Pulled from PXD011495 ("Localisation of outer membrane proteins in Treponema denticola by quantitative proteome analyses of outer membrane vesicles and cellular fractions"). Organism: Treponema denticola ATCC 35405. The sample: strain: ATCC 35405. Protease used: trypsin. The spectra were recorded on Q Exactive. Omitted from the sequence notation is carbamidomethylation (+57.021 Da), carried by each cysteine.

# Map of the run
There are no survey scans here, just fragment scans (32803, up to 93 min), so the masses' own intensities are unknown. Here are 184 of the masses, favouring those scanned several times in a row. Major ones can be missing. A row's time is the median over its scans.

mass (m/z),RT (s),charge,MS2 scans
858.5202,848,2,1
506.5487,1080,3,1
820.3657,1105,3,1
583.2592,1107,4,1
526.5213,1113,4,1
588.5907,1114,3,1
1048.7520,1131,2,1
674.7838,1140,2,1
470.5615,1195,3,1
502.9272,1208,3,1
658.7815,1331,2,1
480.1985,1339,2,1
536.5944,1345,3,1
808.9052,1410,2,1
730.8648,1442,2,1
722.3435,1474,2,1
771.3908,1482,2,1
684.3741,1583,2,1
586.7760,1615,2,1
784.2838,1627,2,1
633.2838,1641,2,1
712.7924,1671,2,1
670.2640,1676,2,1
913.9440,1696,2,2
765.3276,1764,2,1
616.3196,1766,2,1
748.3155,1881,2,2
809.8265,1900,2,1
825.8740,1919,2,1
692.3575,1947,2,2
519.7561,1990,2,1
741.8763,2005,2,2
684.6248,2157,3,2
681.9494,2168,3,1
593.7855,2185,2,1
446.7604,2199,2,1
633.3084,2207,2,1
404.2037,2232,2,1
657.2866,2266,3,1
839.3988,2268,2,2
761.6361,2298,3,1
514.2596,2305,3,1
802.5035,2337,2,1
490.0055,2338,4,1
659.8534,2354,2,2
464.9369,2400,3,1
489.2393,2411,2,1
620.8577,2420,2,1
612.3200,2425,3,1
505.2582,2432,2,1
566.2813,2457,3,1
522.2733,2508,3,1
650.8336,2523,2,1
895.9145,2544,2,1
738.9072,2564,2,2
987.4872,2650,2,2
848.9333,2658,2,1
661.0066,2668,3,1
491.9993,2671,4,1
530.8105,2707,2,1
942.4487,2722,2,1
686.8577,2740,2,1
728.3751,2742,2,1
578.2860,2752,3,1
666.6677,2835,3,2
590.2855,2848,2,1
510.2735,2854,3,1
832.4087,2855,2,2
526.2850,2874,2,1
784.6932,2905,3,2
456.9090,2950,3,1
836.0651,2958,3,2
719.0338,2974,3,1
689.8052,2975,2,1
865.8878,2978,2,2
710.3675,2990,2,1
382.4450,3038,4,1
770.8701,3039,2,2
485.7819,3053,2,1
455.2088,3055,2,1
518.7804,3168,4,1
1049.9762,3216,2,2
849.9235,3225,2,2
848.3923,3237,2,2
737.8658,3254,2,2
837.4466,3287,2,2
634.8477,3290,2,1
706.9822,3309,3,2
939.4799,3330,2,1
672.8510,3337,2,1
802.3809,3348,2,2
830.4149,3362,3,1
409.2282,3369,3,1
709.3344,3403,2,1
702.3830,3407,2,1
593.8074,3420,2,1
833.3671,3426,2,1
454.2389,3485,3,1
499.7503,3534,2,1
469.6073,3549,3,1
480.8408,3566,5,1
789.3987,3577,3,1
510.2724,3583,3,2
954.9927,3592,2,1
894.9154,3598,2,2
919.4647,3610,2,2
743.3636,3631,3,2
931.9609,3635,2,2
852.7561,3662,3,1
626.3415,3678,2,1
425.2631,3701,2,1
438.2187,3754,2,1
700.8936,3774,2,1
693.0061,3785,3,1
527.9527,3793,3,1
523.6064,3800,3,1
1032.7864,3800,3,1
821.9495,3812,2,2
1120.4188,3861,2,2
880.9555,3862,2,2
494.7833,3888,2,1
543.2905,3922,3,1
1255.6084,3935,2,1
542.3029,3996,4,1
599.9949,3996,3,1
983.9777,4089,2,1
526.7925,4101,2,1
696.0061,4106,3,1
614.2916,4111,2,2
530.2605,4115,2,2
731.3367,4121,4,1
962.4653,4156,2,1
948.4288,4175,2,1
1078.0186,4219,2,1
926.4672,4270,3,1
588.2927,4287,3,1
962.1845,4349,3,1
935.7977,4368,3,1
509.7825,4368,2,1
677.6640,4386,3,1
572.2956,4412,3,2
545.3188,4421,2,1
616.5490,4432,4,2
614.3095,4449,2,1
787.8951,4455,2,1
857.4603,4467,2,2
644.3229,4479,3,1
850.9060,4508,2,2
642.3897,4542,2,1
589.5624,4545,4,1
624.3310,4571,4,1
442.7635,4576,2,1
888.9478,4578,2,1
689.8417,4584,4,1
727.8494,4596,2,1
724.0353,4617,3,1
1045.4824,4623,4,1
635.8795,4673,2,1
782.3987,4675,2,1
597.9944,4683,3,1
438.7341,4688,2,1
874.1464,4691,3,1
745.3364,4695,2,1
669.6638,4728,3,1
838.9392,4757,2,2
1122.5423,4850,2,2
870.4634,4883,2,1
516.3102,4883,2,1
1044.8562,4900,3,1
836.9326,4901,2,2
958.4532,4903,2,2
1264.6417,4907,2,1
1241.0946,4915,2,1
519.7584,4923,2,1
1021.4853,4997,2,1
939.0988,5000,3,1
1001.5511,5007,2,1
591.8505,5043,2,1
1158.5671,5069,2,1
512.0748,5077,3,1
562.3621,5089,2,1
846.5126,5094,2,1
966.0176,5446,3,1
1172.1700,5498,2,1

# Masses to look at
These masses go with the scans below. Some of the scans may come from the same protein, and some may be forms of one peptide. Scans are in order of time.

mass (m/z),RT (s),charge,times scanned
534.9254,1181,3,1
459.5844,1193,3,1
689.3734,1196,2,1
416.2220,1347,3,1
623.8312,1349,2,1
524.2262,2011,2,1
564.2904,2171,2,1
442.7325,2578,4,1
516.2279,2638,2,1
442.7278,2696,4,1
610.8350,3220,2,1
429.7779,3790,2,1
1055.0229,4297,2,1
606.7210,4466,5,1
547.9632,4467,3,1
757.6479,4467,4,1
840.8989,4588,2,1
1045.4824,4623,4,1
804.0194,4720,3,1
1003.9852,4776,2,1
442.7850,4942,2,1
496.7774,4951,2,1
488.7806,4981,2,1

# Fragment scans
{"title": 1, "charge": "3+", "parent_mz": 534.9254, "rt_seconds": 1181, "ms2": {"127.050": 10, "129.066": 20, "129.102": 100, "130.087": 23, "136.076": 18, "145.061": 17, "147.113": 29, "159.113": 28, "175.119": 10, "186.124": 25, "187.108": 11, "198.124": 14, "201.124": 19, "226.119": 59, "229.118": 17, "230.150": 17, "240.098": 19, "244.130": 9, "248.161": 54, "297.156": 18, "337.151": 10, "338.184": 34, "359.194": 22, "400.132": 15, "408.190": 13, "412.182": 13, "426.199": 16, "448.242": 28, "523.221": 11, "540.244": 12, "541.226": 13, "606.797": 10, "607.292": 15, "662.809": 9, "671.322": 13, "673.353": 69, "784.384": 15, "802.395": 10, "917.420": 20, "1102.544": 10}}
Peptide: GSVEQGKDEPQAETK 0.99
Interpreted peaks: y1-H2O = 129.102, y6 = 673.353, b3-H2O = 226.119, y2 = 248.161, y1 = 147.113, y4 = 448.242, int. SV-CO = 159.113, int. GK = 186.124, y1-NH3 = 130.087, y3-H2O = 359.194, y8 = 917.420, int. VE-CO = 201.124, int. PQA = 297.156, y2-H2O = 230.150, b2 = 145.061, int. VE = 229.118, int. EPQA = 426.199, y7-H2O = 784.384, y11-NH3++ = 607.292, y12-H2O++ = 671.322, b6-NH3 = 541.226, b6-H2O = 540.244, int. SV = 187.108, y7 = 802.395, b2-H2O = 127.050, y11-H2O++ = 606.797, y10 = 1102.544, b3 = 244.130

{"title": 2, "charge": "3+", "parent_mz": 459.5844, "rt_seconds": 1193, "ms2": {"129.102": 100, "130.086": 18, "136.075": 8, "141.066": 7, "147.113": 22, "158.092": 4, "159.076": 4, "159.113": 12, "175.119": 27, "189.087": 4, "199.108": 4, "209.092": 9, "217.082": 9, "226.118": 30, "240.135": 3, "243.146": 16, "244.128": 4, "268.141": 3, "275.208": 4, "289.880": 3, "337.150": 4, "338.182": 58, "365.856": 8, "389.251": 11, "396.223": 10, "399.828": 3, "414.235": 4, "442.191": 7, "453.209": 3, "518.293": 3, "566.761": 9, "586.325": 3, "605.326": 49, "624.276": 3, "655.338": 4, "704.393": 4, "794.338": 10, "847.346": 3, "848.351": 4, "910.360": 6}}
Peptide: ADKVTASVSENKK 0.99
Interpreted peaks: y1-H2O = 129.102, y5 = 605.326, y1 = 147.113, y1-NH3 = 130.086, y3 = 389.251, y6 = 704.393, b4 = 414.235, y2 = 275.208, b4-NH3++ = 199.108, b7-H2O = 655.338, a2 = 159.076, y4 = 518.293, b6 = 586.325

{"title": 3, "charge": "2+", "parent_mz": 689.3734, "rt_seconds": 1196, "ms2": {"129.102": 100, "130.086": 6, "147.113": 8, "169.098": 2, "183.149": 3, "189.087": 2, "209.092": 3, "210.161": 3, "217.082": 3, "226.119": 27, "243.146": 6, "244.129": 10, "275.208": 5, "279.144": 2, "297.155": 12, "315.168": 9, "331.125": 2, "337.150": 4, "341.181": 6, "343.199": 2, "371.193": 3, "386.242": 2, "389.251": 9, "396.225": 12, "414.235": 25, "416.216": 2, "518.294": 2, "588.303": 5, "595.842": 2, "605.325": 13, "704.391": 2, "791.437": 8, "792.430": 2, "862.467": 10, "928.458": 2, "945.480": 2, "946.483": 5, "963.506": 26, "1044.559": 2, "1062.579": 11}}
Peptide: ADKVTASVSENKK selected as M+1 0.99
Interpreted peaks: y1-H2O = 129.102, y9 = 963.506, b4 = 414.235, y5 = 605.325, b4-H2O = 396.225, b3-H2O = 297.155, y10 = 1062.579, int. DK = 244.129, y8 = 862.467, y3 = 389.251, b3 = 315.168, y1 = 147.113, int. NK = 243.146, y1-NH3 = 130.086, y9-NH3 = 946.483, y2 = 275.208, y5-NH3 = 588.303, int. SE = 217.082, a4 = 386.242, y4 = 518.294, y6 = 704.391, int. SEN = 331.125, y10-H2O = 1044.559, y11++ = 595.842, int. DKV = 343.199, int. SE-CO = 189.087

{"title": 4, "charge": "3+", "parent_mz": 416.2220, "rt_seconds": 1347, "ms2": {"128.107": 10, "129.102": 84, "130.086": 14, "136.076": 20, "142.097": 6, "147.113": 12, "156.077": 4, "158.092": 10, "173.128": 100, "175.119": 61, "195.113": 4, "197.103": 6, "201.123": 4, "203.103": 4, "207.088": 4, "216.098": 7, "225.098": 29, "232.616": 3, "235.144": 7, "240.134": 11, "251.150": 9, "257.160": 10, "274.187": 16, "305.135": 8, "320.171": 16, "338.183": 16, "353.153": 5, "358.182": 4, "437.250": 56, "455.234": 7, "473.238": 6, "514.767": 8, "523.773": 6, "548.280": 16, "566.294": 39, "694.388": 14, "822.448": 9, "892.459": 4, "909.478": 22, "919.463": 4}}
Peptide: SLHSQKEYVR 0.99
Interpreted peaks: a2 = 173.128, y1 = 175.119, y3 = 437.250, y4 = 566.294, int. HS = 225.098, y7 = 909.478, immonium Y = 136.076, b3 = 338.183, y4-H2O = 548.280, y2 = 274.187, b3-H2O = 320.171, y5 = 694.388, y1-NH3 = 158.092, y2-NH3 = 257.160, int. LH = 251.150, y6 = 822.448, y8-H2O++ = 514.767, int. SQ = 216.098, y8++ = 523.773, int. SQKE = 473.238, int. HS-CO = 197.103, int. HS-H2O = 207.088, b2 = 201.123, y7-NH3 = 892.459

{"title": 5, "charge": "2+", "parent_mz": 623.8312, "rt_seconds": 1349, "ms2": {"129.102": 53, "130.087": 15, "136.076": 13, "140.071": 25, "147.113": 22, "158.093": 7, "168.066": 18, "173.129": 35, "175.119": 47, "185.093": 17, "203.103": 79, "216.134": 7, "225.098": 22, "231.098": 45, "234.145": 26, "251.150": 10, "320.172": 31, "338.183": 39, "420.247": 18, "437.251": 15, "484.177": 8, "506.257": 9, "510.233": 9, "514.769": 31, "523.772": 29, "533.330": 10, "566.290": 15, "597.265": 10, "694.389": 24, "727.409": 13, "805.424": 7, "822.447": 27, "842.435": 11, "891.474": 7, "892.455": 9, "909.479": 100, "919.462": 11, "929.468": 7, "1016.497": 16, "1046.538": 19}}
Same neutral mass as scan 4, in a different charge state and at about the same time. Shared peaks include scan 4's b3, y1, y3, y4, y5, y6, y7 and y8++.
Peptide: SLHSQKEYVR 0.99
Interpreted peaks: y7 = 909.479, y1 = 175.119, b3 = 338.183, a2 = 173.129, b3-H2O = 320.172, y8-H2O++ = 514.769, y8++ = 523.772, y6 = 822.447, y5 = 694.389, int. HS = 225.098, y8 = 1046.538, y4 = 566.290, y3 = 437.251, immonium Y = 136.076, int. LH = 251.150, y7-NH3 = 892.455, y7-H2O = 891.474, y1-NH3 = 158.093, y6-NH3 = 805.424

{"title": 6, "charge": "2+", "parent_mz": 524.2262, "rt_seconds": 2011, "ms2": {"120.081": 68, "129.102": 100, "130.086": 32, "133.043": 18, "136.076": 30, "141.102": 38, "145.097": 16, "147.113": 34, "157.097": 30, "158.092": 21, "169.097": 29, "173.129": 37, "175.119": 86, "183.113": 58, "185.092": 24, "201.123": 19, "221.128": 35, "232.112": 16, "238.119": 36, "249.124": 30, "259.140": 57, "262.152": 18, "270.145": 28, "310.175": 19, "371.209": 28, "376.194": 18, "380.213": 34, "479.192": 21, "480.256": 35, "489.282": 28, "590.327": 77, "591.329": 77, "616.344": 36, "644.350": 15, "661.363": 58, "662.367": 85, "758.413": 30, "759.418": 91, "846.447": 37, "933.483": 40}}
Peptide: M[Oxidation]NAEEFYK 0.90
Interpreted peaks: y1-H2O = 129.102, immonium F = 120.081, y1 = 147.113, y1-NH3 = 130.086, immonium Y = 136.076, y2 = 310.175

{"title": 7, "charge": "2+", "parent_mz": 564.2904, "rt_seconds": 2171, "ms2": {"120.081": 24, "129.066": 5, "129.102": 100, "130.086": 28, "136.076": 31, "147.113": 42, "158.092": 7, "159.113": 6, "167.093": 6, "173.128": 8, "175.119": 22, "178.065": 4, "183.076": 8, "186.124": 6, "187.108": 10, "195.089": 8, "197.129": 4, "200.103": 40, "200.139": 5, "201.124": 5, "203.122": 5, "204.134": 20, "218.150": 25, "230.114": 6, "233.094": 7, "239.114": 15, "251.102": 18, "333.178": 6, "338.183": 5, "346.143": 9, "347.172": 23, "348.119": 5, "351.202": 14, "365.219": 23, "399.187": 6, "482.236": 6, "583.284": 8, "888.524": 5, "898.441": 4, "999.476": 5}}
Peptide: KTDTVTMFGK 0.99
Interpreted peaks: y1-H2O = 129.102, y1 = 147.113, y1-NH3 = 130.086, immonium F = 120.081, y2 = 204.134, y3 = 351.202, y2-NH3 = 187.108, y5 = 583.284, y4 = 482.236, y2-H2O = 186.124, y9 = 999.476, y8 = 898.441

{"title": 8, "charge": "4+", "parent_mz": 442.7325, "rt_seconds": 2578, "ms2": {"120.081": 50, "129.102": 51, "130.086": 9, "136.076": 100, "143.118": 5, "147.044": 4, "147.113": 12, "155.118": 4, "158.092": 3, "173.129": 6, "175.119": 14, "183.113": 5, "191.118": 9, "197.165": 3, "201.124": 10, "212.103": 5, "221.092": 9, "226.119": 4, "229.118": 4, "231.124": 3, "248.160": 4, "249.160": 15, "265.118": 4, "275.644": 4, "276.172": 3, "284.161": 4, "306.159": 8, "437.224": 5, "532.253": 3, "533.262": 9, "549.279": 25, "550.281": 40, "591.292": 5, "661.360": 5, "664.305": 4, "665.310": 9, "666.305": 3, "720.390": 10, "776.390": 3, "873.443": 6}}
Peptide: YIFKDLNPDKNGNTK selected as M+1 0.90
Interpreted peaks: immonium Y = 136.076, y1-H2O = 129.102, immonium F = 120.081, a2 = 249.160, y1 = 147.113, int. DL-CO = 201.124, y5 = 533.262, y1-NH3 = 130.086, y8 = 873.443, y8++ = 437.224, int. NP = 212.103, y6 = 661.360, int. DL = 229.118, y2 = 248.160, y7 = 776.390, int. FK = 276.172

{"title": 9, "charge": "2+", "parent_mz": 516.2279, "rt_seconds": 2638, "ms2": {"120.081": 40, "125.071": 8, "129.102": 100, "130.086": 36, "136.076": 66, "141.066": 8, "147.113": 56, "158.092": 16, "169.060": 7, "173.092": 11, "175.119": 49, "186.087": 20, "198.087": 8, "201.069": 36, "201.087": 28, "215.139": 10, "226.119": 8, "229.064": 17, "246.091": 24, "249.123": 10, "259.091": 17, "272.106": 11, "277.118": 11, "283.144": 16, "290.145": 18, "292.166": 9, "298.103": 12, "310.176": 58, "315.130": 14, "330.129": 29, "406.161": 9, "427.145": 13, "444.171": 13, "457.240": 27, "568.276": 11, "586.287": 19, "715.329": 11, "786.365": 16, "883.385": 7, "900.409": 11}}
Peptide: MNAEEFYK 0.99
Interpreted peaks: y1-H2O = 129.102, immonium Y = 136.076, y2 = 310.176, y1 = 147.113, immonium F = 120.081, y1-NH3 = 130.086, int. AEE = 330.129, int. AE = 201.087, y3 = 457.240, b2 = 246.091, int. NA = 186.087, y4 = 586.287, int. EE = 259.091, b2-NH3 = 229.064, y6 = 786.365, int. NA-CO = 158.092, int. NAE = 315.130, int. NAEE = 444.171, int. AE-CO = 173.092, y7 = 900.409, int. EF = 277.118, y4-H2O = 568.276, y5 = 715.329, int. EF-CO = 249.123, int. EEF = 406.161, y2-H2O = 292.166, y7-NH3 = 883.385

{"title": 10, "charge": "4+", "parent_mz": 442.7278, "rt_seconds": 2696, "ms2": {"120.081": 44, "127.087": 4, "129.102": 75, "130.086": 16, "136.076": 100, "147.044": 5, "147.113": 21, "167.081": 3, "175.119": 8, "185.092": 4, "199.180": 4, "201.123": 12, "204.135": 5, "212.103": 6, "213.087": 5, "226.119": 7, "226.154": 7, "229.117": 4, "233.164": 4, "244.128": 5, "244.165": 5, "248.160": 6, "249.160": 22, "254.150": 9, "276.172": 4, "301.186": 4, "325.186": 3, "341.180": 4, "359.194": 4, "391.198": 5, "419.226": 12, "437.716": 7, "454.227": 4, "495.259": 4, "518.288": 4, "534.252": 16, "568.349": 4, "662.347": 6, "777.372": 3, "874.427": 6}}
Peptide: YIFKDLNPDKN[Deamidated]GNTK 0.98
Interpreted peaks: immonium Y = 136.076, y1-H2O = 129.102, immonium F = 120.081, a2 = 249.160, y1 = 147.113, y1-NH3 = 130.086, y5 = 534.252, int. DL-CO = 201.123, y4 = 419.226, y8++ = 437.716, y8 = 874.427, int. NP = 212.103, y2 = 248.160, y6 = 662.347, int. PD = 213.087, int. FKD = 391.198, int. KD = 244.128, int. PD-CO = 185.092, int. DL = 229.117, int. PDK = 341.180, int. FK = 276.172, y7 = 777.372, int. LNP = 325.186

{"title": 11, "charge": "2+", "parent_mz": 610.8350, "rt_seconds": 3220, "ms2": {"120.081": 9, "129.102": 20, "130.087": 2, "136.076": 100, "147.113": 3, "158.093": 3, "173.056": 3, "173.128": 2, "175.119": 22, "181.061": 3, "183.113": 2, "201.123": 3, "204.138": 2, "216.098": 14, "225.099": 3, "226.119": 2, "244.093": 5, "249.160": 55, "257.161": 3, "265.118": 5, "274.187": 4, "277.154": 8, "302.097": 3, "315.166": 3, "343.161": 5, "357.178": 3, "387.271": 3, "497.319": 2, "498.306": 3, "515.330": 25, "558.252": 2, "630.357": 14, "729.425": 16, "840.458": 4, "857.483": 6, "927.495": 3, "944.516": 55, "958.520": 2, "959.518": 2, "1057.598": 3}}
Peptide: YISQVDQIVR 0.99
Interpreted peaks: immonium Y = 136.076, y8 = 944.516, a2 = 249.160, y4 = 515.330, y1 = 175.119, y6 = 729.425, y5 = 630.357, int. SQ = 216.098, b2 = 277.154, y7 = 857.483, int. DQ = 244.093, int. QVD = 343.161, y2 = 274.187, y7-NH3 = 840.458, y3 = 387.271, y2-NH3 = 257.161, int. SQV = 315.166, y9 = 1057.598, y4-NH3 = 498.306, int. IS = 201.123, int. DQI = 357.178, y1-NH3 = 158.093, y8-NH3 = 927.495, int. IS-H2O = 183.113, int. IS-CO = 173.128, y4-H2O = 497.319

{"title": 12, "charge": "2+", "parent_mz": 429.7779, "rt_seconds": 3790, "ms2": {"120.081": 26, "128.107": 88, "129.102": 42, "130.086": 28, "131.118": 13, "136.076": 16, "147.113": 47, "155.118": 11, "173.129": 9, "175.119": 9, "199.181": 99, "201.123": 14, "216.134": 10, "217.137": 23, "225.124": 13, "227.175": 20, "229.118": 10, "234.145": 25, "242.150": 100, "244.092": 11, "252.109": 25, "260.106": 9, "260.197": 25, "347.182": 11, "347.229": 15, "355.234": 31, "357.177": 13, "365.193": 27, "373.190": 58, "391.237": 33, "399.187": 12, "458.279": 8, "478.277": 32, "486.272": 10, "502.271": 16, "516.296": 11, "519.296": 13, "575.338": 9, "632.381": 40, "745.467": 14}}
Peptide: IILQMIK 0.99
Interpreted peaks: a2 = 199.181, int. LQM = 373.190, y1 = 147.113, y1-H2O = 129.102, y5 = 632.381, y3 = 391.237, int. ILQ = 355.234, y1-NH3 = 130.086, y2 = 260.197, b2 = 227.175, y4-NH3 = 502.271, y6 = 745.467, y4 = 519.296, int. ILQM = 486.272

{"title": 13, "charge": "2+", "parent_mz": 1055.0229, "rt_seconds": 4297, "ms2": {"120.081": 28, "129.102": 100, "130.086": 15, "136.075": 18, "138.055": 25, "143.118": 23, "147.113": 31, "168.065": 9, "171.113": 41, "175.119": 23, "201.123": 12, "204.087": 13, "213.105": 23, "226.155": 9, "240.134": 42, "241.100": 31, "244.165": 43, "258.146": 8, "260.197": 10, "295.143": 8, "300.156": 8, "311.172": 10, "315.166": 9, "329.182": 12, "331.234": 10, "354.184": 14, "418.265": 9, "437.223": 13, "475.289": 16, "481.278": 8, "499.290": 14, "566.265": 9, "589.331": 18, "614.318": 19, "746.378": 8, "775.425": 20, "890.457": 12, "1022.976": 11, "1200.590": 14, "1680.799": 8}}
Peptide: VAEKADFFFYDSVNGSAIK selected as M+1 0.99
Interpreted peaks: y1-H2O = 129.102, int. EK-H2O = 240.134, b2 = 171.113, y1 = 147.113, immonium F = 120.081, a2 = 143.118, y8 = 775.425, b6 = 614.318, y6 = 589.331, immonium Y = 136.075, y5 = 475.289, y1-NH3 = 130.086, b5 = 499.290, y11 = 1200.590, y9-NH3++ = 437.223, y9 = 890.457, int. AEK = 329.182, int. AEK-H2O = 311.172, y3 = 331.234, y2 = 260.197, int. KAD = 315.166, y4 = 418.265, int. EK = 258.146, int. FF = 295.143, b5-H2O = 481.278, b3 = 300.156, y15 = 1680.799

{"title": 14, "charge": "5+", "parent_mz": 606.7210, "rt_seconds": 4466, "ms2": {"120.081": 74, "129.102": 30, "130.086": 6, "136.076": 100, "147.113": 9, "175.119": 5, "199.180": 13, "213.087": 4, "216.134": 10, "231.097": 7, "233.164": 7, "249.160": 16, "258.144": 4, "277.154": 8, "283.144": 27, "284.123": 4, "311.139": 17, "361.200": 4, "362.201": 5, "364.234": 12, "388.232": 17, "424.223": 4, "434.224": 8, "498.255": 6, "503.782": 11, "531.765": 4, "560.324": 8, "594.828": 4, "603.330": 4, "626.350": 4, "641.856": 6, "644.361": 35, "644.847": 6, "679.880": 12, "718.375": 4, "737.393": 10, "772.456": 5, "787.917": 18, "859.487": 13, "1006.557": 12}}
Peptide: IIHSKPGELTETEYFYLFSKPLSAEK selected as M+2 0.90
Interpreted peaks: immonium Y = 136.076, immonium F = 120.081, y6 = 644.361, y1-H2O = 129.102, int. YF-CO = 283.144, y13-H2O++ = 787.917, int. YF = 311.139, int. YL-CO = 249.160, y8 = 859.487, a2 = 199.180, b3 = 364.234, y9 = 1006.557, y9++ = 503.782, int. SK = 216.134, y1 = 147.113, int. YL = 277.154, y4 = 434.224, y10++ = 560.324, int. TE = 231.097, y11++ = 641.856, y1-NH3 = 130.086, b12-H2O++ = 644.847, int. PGELT = 498.255, y7 = 772.456, int. PGE = 284.123, y2-H2O = 258.144, y6-H2O = 626.350, int. TE-H2O = 213.087, int. FYL = 424.223, b13++ = 718.375, b11++ = 603.330

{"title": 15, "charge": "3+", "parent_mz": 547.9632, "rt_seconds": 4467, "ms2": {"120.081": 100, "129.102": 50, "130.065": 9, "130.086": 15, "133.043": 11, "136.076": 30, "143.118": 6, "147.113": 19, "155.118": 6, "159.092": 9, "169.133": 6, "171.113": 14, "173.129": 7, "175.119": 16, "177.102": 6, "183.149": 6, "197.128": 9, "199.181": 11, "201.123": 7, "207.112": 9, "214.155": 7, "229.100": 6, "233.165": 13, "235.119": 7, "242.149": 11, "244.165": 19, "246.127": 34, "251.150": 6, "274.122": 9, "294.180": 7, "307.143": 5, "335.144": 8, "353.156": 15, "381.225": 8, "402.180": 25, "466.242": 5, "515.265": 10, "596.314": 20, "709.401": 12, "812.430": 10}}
Peptide: CLQLLTGFISQHPK 0.99
Interpreted peaks: immonium F = 120.081, y1-H2O = 129.102, a2 = 246.127, b3 = 402.180, y5 = 596.314, y1 = 147.113, y2 = 244.165, int. SQH = 353.156, y1-NH3 = 130.086, y6 = 709.401, a1 = 133.043, int. LQ = 242.149, b4 = 515.265, b2 = 274.122, int. SQH-H2O = 335.144, y3 = 381.225, int. LQ-CO = 214.155, int. IS-CO = 173.129, int. HP = 235.119, int. IS = 201.123, int. ISQH = 466.242

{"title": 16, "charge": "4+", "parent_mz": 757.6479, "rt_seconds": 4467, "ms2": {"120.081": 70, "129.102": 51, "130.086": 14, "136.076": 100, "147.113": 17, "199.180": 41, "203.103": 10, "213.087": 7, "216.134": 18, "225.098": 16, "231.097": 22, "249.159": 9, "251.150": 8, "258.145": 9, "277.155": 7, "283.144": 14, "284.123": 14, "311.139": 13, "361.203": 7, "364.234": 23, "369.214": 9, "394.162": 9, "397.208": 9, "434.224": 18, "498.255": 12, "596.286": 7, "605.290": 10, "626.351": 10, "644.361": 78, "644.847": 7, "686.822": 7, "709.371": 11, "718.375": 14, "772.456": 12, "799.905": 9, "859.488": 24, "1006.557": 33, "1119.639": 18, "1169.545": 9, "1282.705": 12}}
Peptide: IIHSKPGELTETEYFYLFSKPLSAEK 0.90
Interpreted peaks: immonium Y = 136.076, y6 = 644.361, immonium F = 120.081, y1-H2O = 129.102, a2 = 199.180, y9 = 1006.557, y8 = 859.488, b3 = 364.234, int. TE = 231.097, int. SK = 216.134, y4 = 434.224, y10 = 1119.639, y1 = 147.113, int. HS = 225.098, int. YF-CO = 283.144, b13++ = 718.375, y1-NH3 = 130.086, int. PGE = 284.123, int. YF = 311.139, int. PGELT = 498.255, y7 = 772.456, y11 = 1282.705, b13-H2O++ = 709.371, int. TE-CO = 203.103, y6-H2O = 626.351, y2-H2O = 258.145, b14++ = 799.905, int. YL-CO = 249.159, int. TEY = 394.162, int. PLSA = 369.214, int. PGEL = 397.208, int. IH = 251.150, int. TE-H2O = 213.087, b12-H2O++ = 644.847, int. YL = 277.155

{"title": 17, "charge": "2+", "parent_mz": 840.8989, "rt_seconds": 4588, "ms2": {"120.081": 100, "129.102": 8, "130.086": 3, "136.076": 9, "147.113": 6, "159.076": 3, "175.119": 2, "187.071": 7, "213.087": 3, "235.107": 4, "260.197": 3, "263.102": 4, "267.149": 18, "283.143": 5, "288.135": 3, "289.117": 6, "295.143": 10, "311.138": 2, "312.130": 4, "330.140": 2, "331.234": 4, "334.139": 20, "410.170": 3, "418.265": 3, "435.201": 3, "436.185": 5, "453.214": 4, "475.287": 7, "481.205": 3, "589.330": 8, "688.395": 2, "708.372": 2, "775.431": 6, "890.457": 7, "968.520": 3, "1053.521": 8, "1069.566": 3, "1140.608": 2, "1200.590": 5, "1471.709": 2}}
Peptide: ADFFFYDSVNGSAIK 0.99
Interpreted peaks: immonium F = 120.081, b3 = 334.139, int. FF-CO = 267.149, int. FF = 295.143, immonium Y = 136.076, y10 = 1053.521, y6 = 589.330, y1-H2O = 129.102, y9 = 890.457, b2 = 187.071, y5 = 475.287, y8 = 775.431, y1 = 147.113, int. FY-CO = 283.143, y11 = 1200.590, y3 = 331.234, int. DF-CO = 235.107, a4 = 453.214, int. DF = 263.102, int. DFF = 410.170, y2 = 260.197, y4 = 418.265, b4 = 481.205, y1-NH3 = 130.086, a2 = 159.076, int. NGSA = 330.140, y7 = 688.395, int. FY = 311.138

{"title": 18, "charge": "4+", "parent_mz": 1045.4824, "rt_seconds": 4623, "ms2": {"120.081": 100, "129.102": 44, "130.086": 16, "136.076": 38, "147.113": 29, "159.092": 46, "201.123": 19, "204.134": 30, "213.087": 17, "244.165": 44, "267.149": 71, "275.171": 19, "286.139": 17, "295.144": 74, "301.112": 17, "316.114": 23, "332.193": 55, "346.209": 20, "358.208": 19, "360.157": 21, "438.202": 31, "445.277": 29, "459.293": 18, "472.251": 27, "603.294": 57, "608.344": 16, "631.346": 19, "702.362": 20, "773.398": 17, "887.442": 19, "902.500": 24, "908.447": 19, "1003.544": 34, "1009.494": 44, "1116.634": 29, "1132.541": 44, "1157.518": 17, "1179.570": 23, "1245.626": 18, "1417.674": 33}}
Peptide: AEDLFEKGEFEAAYDQYHAVIEAGAGDEITDNAYIGAGK selected as M+1 0.90
Interpreted peaks: immonium F = 120.081, y4 = 332.193, y10 = 1009.494, y1-H2O = 129.102, immonium Y = 136.076, y2 = 204.134, y1 = 147.113, y5 = 445.277, b3 = 316.114, y9 = 908.447, y3 = 275.171, int. DNA = 301.112, b20++ = 1157.518, y6 = 608.344, y1-NH3 = 130.086

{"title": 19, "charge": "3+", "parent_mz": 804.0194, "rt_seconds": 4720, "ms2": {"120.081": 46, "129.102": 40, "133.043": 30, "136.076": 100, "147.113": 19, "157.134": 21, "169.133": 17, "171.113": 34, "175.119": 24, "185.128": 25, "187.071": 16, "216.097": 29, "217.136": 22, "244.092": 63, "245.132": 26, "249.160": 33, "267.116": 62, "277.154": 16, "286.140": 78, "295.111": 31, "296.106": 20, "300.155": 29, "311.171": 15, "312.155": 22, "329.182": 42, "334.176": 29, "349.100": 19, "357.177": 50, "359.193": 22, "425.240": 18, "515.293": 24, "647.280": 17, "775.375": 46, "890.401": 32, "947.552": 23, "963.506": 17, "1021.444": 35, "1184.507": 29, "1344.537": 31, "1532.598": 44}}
Peptide: IGDALMYLGMCYMDMERPDK selected as M+1 0.99
Interpreted peaks: immonium Y = 136.076, b3 = 286.140, int. GDA = 244.092, int. MY-CO = 267.116, b4 = 357.177, y6 = 775.375, y12 = 1532.598, a4 = 329.182, y1-H2O = 129.102, y8 = 1021.444, b2 = 171.113, int. YL-CO = 249.160, y7 = 890.401, y10 = 1344.537, int. MY = 295.111, immonium C(cam) = 133.043, int. DAL = 300.155, y9 = 1184.507, int. YLG = 334.176, int. LM = 245.132, int. AL = 185.128, y4 = 515.293, int. LM-CO = 217.136, y3 = 359.193, int. AL-CO = 157.134, y1 = 147.113, int. GMC = 349.100, int. DA = 187.071, int. YL = 277.154

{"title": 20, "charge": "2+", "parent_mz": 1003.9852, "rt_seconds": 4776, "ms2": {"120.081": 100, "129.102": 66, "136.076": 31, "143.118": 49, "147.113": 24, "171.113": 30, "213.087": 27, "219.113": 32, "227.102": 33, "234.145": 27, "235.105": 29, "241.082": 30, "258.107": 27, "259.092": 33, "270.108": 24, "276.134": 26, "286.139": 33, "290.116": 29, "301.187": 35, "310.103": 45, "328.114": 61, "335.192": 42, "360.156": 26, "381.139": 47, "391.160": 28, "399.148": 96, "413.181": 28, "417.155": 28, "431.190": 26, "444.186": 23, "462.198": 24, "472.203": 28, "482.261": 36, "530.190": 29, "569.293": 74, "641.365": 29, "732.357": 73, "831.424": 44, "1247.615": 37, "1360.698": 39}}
Peptide: EESAMVLTDSIVYSFTSK 0.99
Interpreted peaks: immonium F = 120.081, b4-H2O = 399.148, y5 = 569.293, y6 = 732.357, y1-H2O = 129.102, b3-H2O = 328.114, y7 = 831.424, y3 = 335.192, y12 = 1360.698, y11 = 1247.615, y4 = 482.261, b2 = 259.092, immonium Y = 136.076, b2-H2O = 241.082, int. SAM = 290.116, b5-H2O = 530.190, y2 = 234.145, y1 = 147.113

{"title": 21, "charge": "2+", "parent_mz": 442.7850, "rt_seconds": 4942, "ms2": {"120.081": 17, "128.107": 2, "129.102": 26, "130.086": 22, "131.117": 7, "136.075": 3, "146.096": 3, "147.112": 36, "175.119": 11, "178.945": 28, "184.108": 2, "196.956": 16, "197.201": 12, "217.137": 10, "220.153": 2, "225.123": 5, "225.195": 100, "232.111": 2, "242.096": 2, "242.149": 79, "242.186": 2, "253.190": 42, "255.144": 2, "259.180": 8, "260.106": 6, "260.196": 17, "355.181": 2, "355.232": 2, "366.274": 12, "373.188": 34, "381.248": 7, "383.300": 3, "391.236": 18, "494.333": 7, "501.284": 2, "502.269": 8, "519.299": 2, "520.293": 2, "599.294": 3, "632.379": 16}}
Compared with scan 12, this peptide measures about 26.01 Da heavier. The peaks in common include that scan's y1, y2, y3, y4 and y5. Shifted by that mass: that scan's b2 to 253.190.
Peptide: [Delta:H(2)C(2)]-IILQMIK 0.90
Interpreted peaks: a2 = 225.195, int. LQ = 242.149, b2 = 253.190, y1 = 147.112, int. LQM = 373.188, y1-H2O = 129.102, y1-NH3 = 130.086, y3 = 391.236, y2 = 260.196, y5 = 632.379, b3 = 366.274, y4-NH3 = 502.269, b4 = 494.333, int. QM = 260.106, int. ILQ = 355.232, y4 = 519.299, y2-H2O = 242.186, int. QM-CO = 232.111, y4-H2O = 501.284

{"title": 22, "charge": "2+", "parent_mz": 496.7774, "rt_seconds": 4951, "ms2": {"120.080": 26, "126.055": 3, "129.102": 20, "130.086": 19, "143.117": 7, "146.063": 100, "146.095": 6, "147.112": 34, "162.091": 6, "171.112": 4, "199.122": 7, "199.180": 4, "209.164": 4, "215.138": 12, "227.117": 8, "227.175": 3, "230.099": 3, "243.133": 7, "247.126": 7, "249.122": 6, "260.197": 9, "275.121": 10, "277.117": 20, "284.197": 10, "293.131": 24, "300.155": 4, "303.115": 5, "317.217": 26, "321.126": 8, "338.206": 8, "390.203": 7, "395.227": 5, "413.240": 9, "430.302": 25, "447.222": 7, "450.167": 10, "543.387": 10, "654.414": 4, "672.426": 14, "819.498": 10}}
Peptide: [Delta:H(2)C(2)]-M[Oxidation]FEILGIK 0.90
Interpreted peaks: a1 = 146.063, y1 = 147.112, immonium F = 120.080, y3 = 317.217, y4 = 430.302, a2 = 293.131, y1-H2O = 129.102, int. FE = 277.117, y1-NH3 = 130.086, y6 = 672.426, int. EI-CO = 215.138, int. ILG = 284.197, b3 = 450.167, y5 = 543.387, y7 = 819.498, y2 = 260.197, int. EILG = 413.240, b2 = 321.126, int. EI = 243.133, int. FEI = 390.203, int. LG-CO = 143.117, int. FE-CO = 249.122, b2-H2O = 303.115, int. LG = 171.112, y6-H2O = 654.414, int. IL-CO = 199.180, int. IL = 227.175

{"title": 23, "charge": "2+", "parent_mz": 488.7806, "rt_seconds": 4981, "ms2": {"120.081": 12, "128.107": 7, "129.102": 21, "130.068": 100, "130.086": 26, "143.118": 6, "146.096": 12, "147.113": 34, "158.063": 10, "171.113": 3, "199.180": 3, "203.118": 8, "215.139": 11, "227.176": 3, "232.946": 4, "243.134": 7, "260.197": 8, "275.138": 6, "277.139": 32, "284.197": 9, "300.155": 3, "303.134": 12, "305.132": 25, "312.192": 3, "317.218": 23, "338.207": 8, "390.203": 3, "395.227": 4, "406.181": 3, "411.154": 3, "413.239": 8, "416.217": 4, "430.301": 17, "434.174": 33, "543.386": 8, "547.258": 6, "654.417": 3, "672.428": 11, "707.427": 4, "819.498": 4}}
Compared with scan 22, this peptide measures about 15.99 Da lighter. Recurring here: that scan's y1, y2, y3, y4, y5, y6 and y7. Moved by the same mass: scan 22's b2 to 305.132, b3 to 434.174.
Peptide: [Delta:H(2)C(2)]-MFEILGIK 0.90
Interpreted peaks: a1 = 130.068, y1 = 147.113, b3 = 434.174, a2 = 277.139, y1-NH3 = 130.086, b2 = 305.132, y3 = 317.218, y1-H2O = 129.102, y4 = 430.301, immonium F = 120.081, int. EI-CO = 215.139, y6 = 672.428, b1 = 158.063, int. ILG = 284.197, y5 = 543.386, int. EILG = 413.239, y2 = 260.197, int. EI = 243.134, int. LG-CO = 143.118, b4 = 547.258, y7 = 819.498, int. FEI = 390.203, y6-H2O = 654.417, int. LG = 171.113, int. IL = 227.176, int. IL-CO = 199.180, a3 = 406.181

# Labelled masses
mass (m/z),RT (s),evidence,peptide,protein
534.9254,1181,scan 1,GSVEQGKDEPQAETK,Organic solvent tolerance-like N-terminal domain-containing protein (Q73PZ9)
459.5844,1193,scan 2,ADKVTASVSENKK,Organic solvent tolerance-like N-terminal domain-containing protein (Q73PZ9)
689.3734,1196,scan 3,ADKVTASVSENKK selected as M+1,Organic solvent tolerance-like N-terminal domain-containing protein (Q73PZ9)
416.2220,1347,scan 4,SLHSQKEYVR,Cyclic nucleotide-binding protein (Q73JF8)
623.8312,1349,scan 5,SLHSQKEYVR,Cyclic nucleotide-binding protein (Q73JF8)
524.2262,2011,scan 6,M[Oxidation]NAEEFYK,"Iron compound ABC transporter, periplasmic iron compound-binding protein, putative (Q73PP9)"
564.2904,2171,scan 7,KTDTVTMFGK,Organic solvent tolerance-like N-terminal domain-containing protein (Q73PZ9)
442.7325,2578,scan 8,YIFKDLNPDKNGNTK selected as M+1,"Iron compound ABC transporter, periplasmic iron compound-binding protein, putative (Q73PP9)"
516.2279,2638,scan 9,MNAEEFYK,"Iron compound ABC transporter, periplasmic iron compound-binding protein, putative (Q73PP9)"
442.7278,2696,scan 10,YIFKDLNPDKN[Deamidated]GNTK,"Iron compound ABC transporter, periplasmic iron compound-binding protein, putative (Q73PP9)"
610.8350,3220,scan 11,YISQVDQIVR,Cyclic nucleotide-binding protein (Q73JF8)
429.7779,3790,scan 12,IILQMIK,Cyclic nucleotide-binding protein (Q73JF8)
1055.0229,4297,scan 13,VAEKADFFFYDSVNGSAIK selected as M+1,"Iron compound ABC transporter, periplasmic iron compound-binding protein, putative (Q73PP9)"
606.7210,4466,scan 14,IIHSKPGELTETEYFYLFSKPLSAEK selected as M+2,"Iron compound ABC transporter, periplasmic iron compound-binding protein, putative (Q73PP9)"
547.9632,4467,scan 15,CLQLLTGFISQHPK,Cyclic nucleotide-binding protein (Q73JF8)
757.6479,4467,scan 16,IIHSKPGELTETEYFYLFSKPLSAEK,"Iron compound ABC transporter, periplasmic iron compound-binding protein, putative (Q73PP9)"
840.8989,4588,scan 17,ADFFFYDSVNGSAIK,"Iron compound ABC transporter, periplasmic iron compound-binding protein, putative (Q73PP9)"
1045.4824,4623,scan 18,AEDLFEKGEFEAAYDQYHAVIEAGAGDEITDNAYIGAGK selected as M+1,Cyclic nucleotide-binding protein (Q73JF8)
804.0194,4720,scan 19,IGDALMYLGMCYMDMERPDK selected as M+1,Cyclic nucleotide-binding protein (Q73JF8)
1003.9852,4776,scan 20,EESAMVLTDSIVYSFTSK,Cyclic nucleotide-binding protein (Q73JF8)
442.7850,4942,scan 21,[Delta:H(2)C(2)]-IILQMIK,Cyclic nucleotide-binding protein (Q73JF8)
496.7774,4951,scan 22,[Delta:H(2)C(2)]-M[Oxidation]FEILGIK,"Iron compound ABC transporter, periplasmic iron compound-binding protein, putative (Q73PP9)"
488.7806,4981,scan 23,[Delta:H(2)C(2)]-MFEILGIK,"Iron compound ABC transporter, periplasmic iron compound-binding protein, putative (Q73PP9)"

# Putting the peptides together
- Scans 1, 2, 3 and 7: 3 peptides of Organic solvent tolerance-like N-terminal domain-containing protein (TDE_0645, Q73PZ9). These scans cover residues 41-53, 112-121 and 213-227 of its 238 residues.
- Scans 4, 5, 11, 12, 15, 18, 19, 20 and 21: 7 peptides of Cyclic nucleotide-binding protein (TDE_2617, Q73JF8). These scans cover residues 66-83, 95-101, 162-171, 214-276 and 280-299 of its 333 residues.
- Scans 6, 8, 9, 10, 13, 14, 16, 17, 22 and 23: 6 peptides of Iron compound ABC transporter, periplasmic iron compound-binding protein, putative (TDE_0748, Q73PP9). These scans cover residues 263-312 and 359-384 of its 385 residues.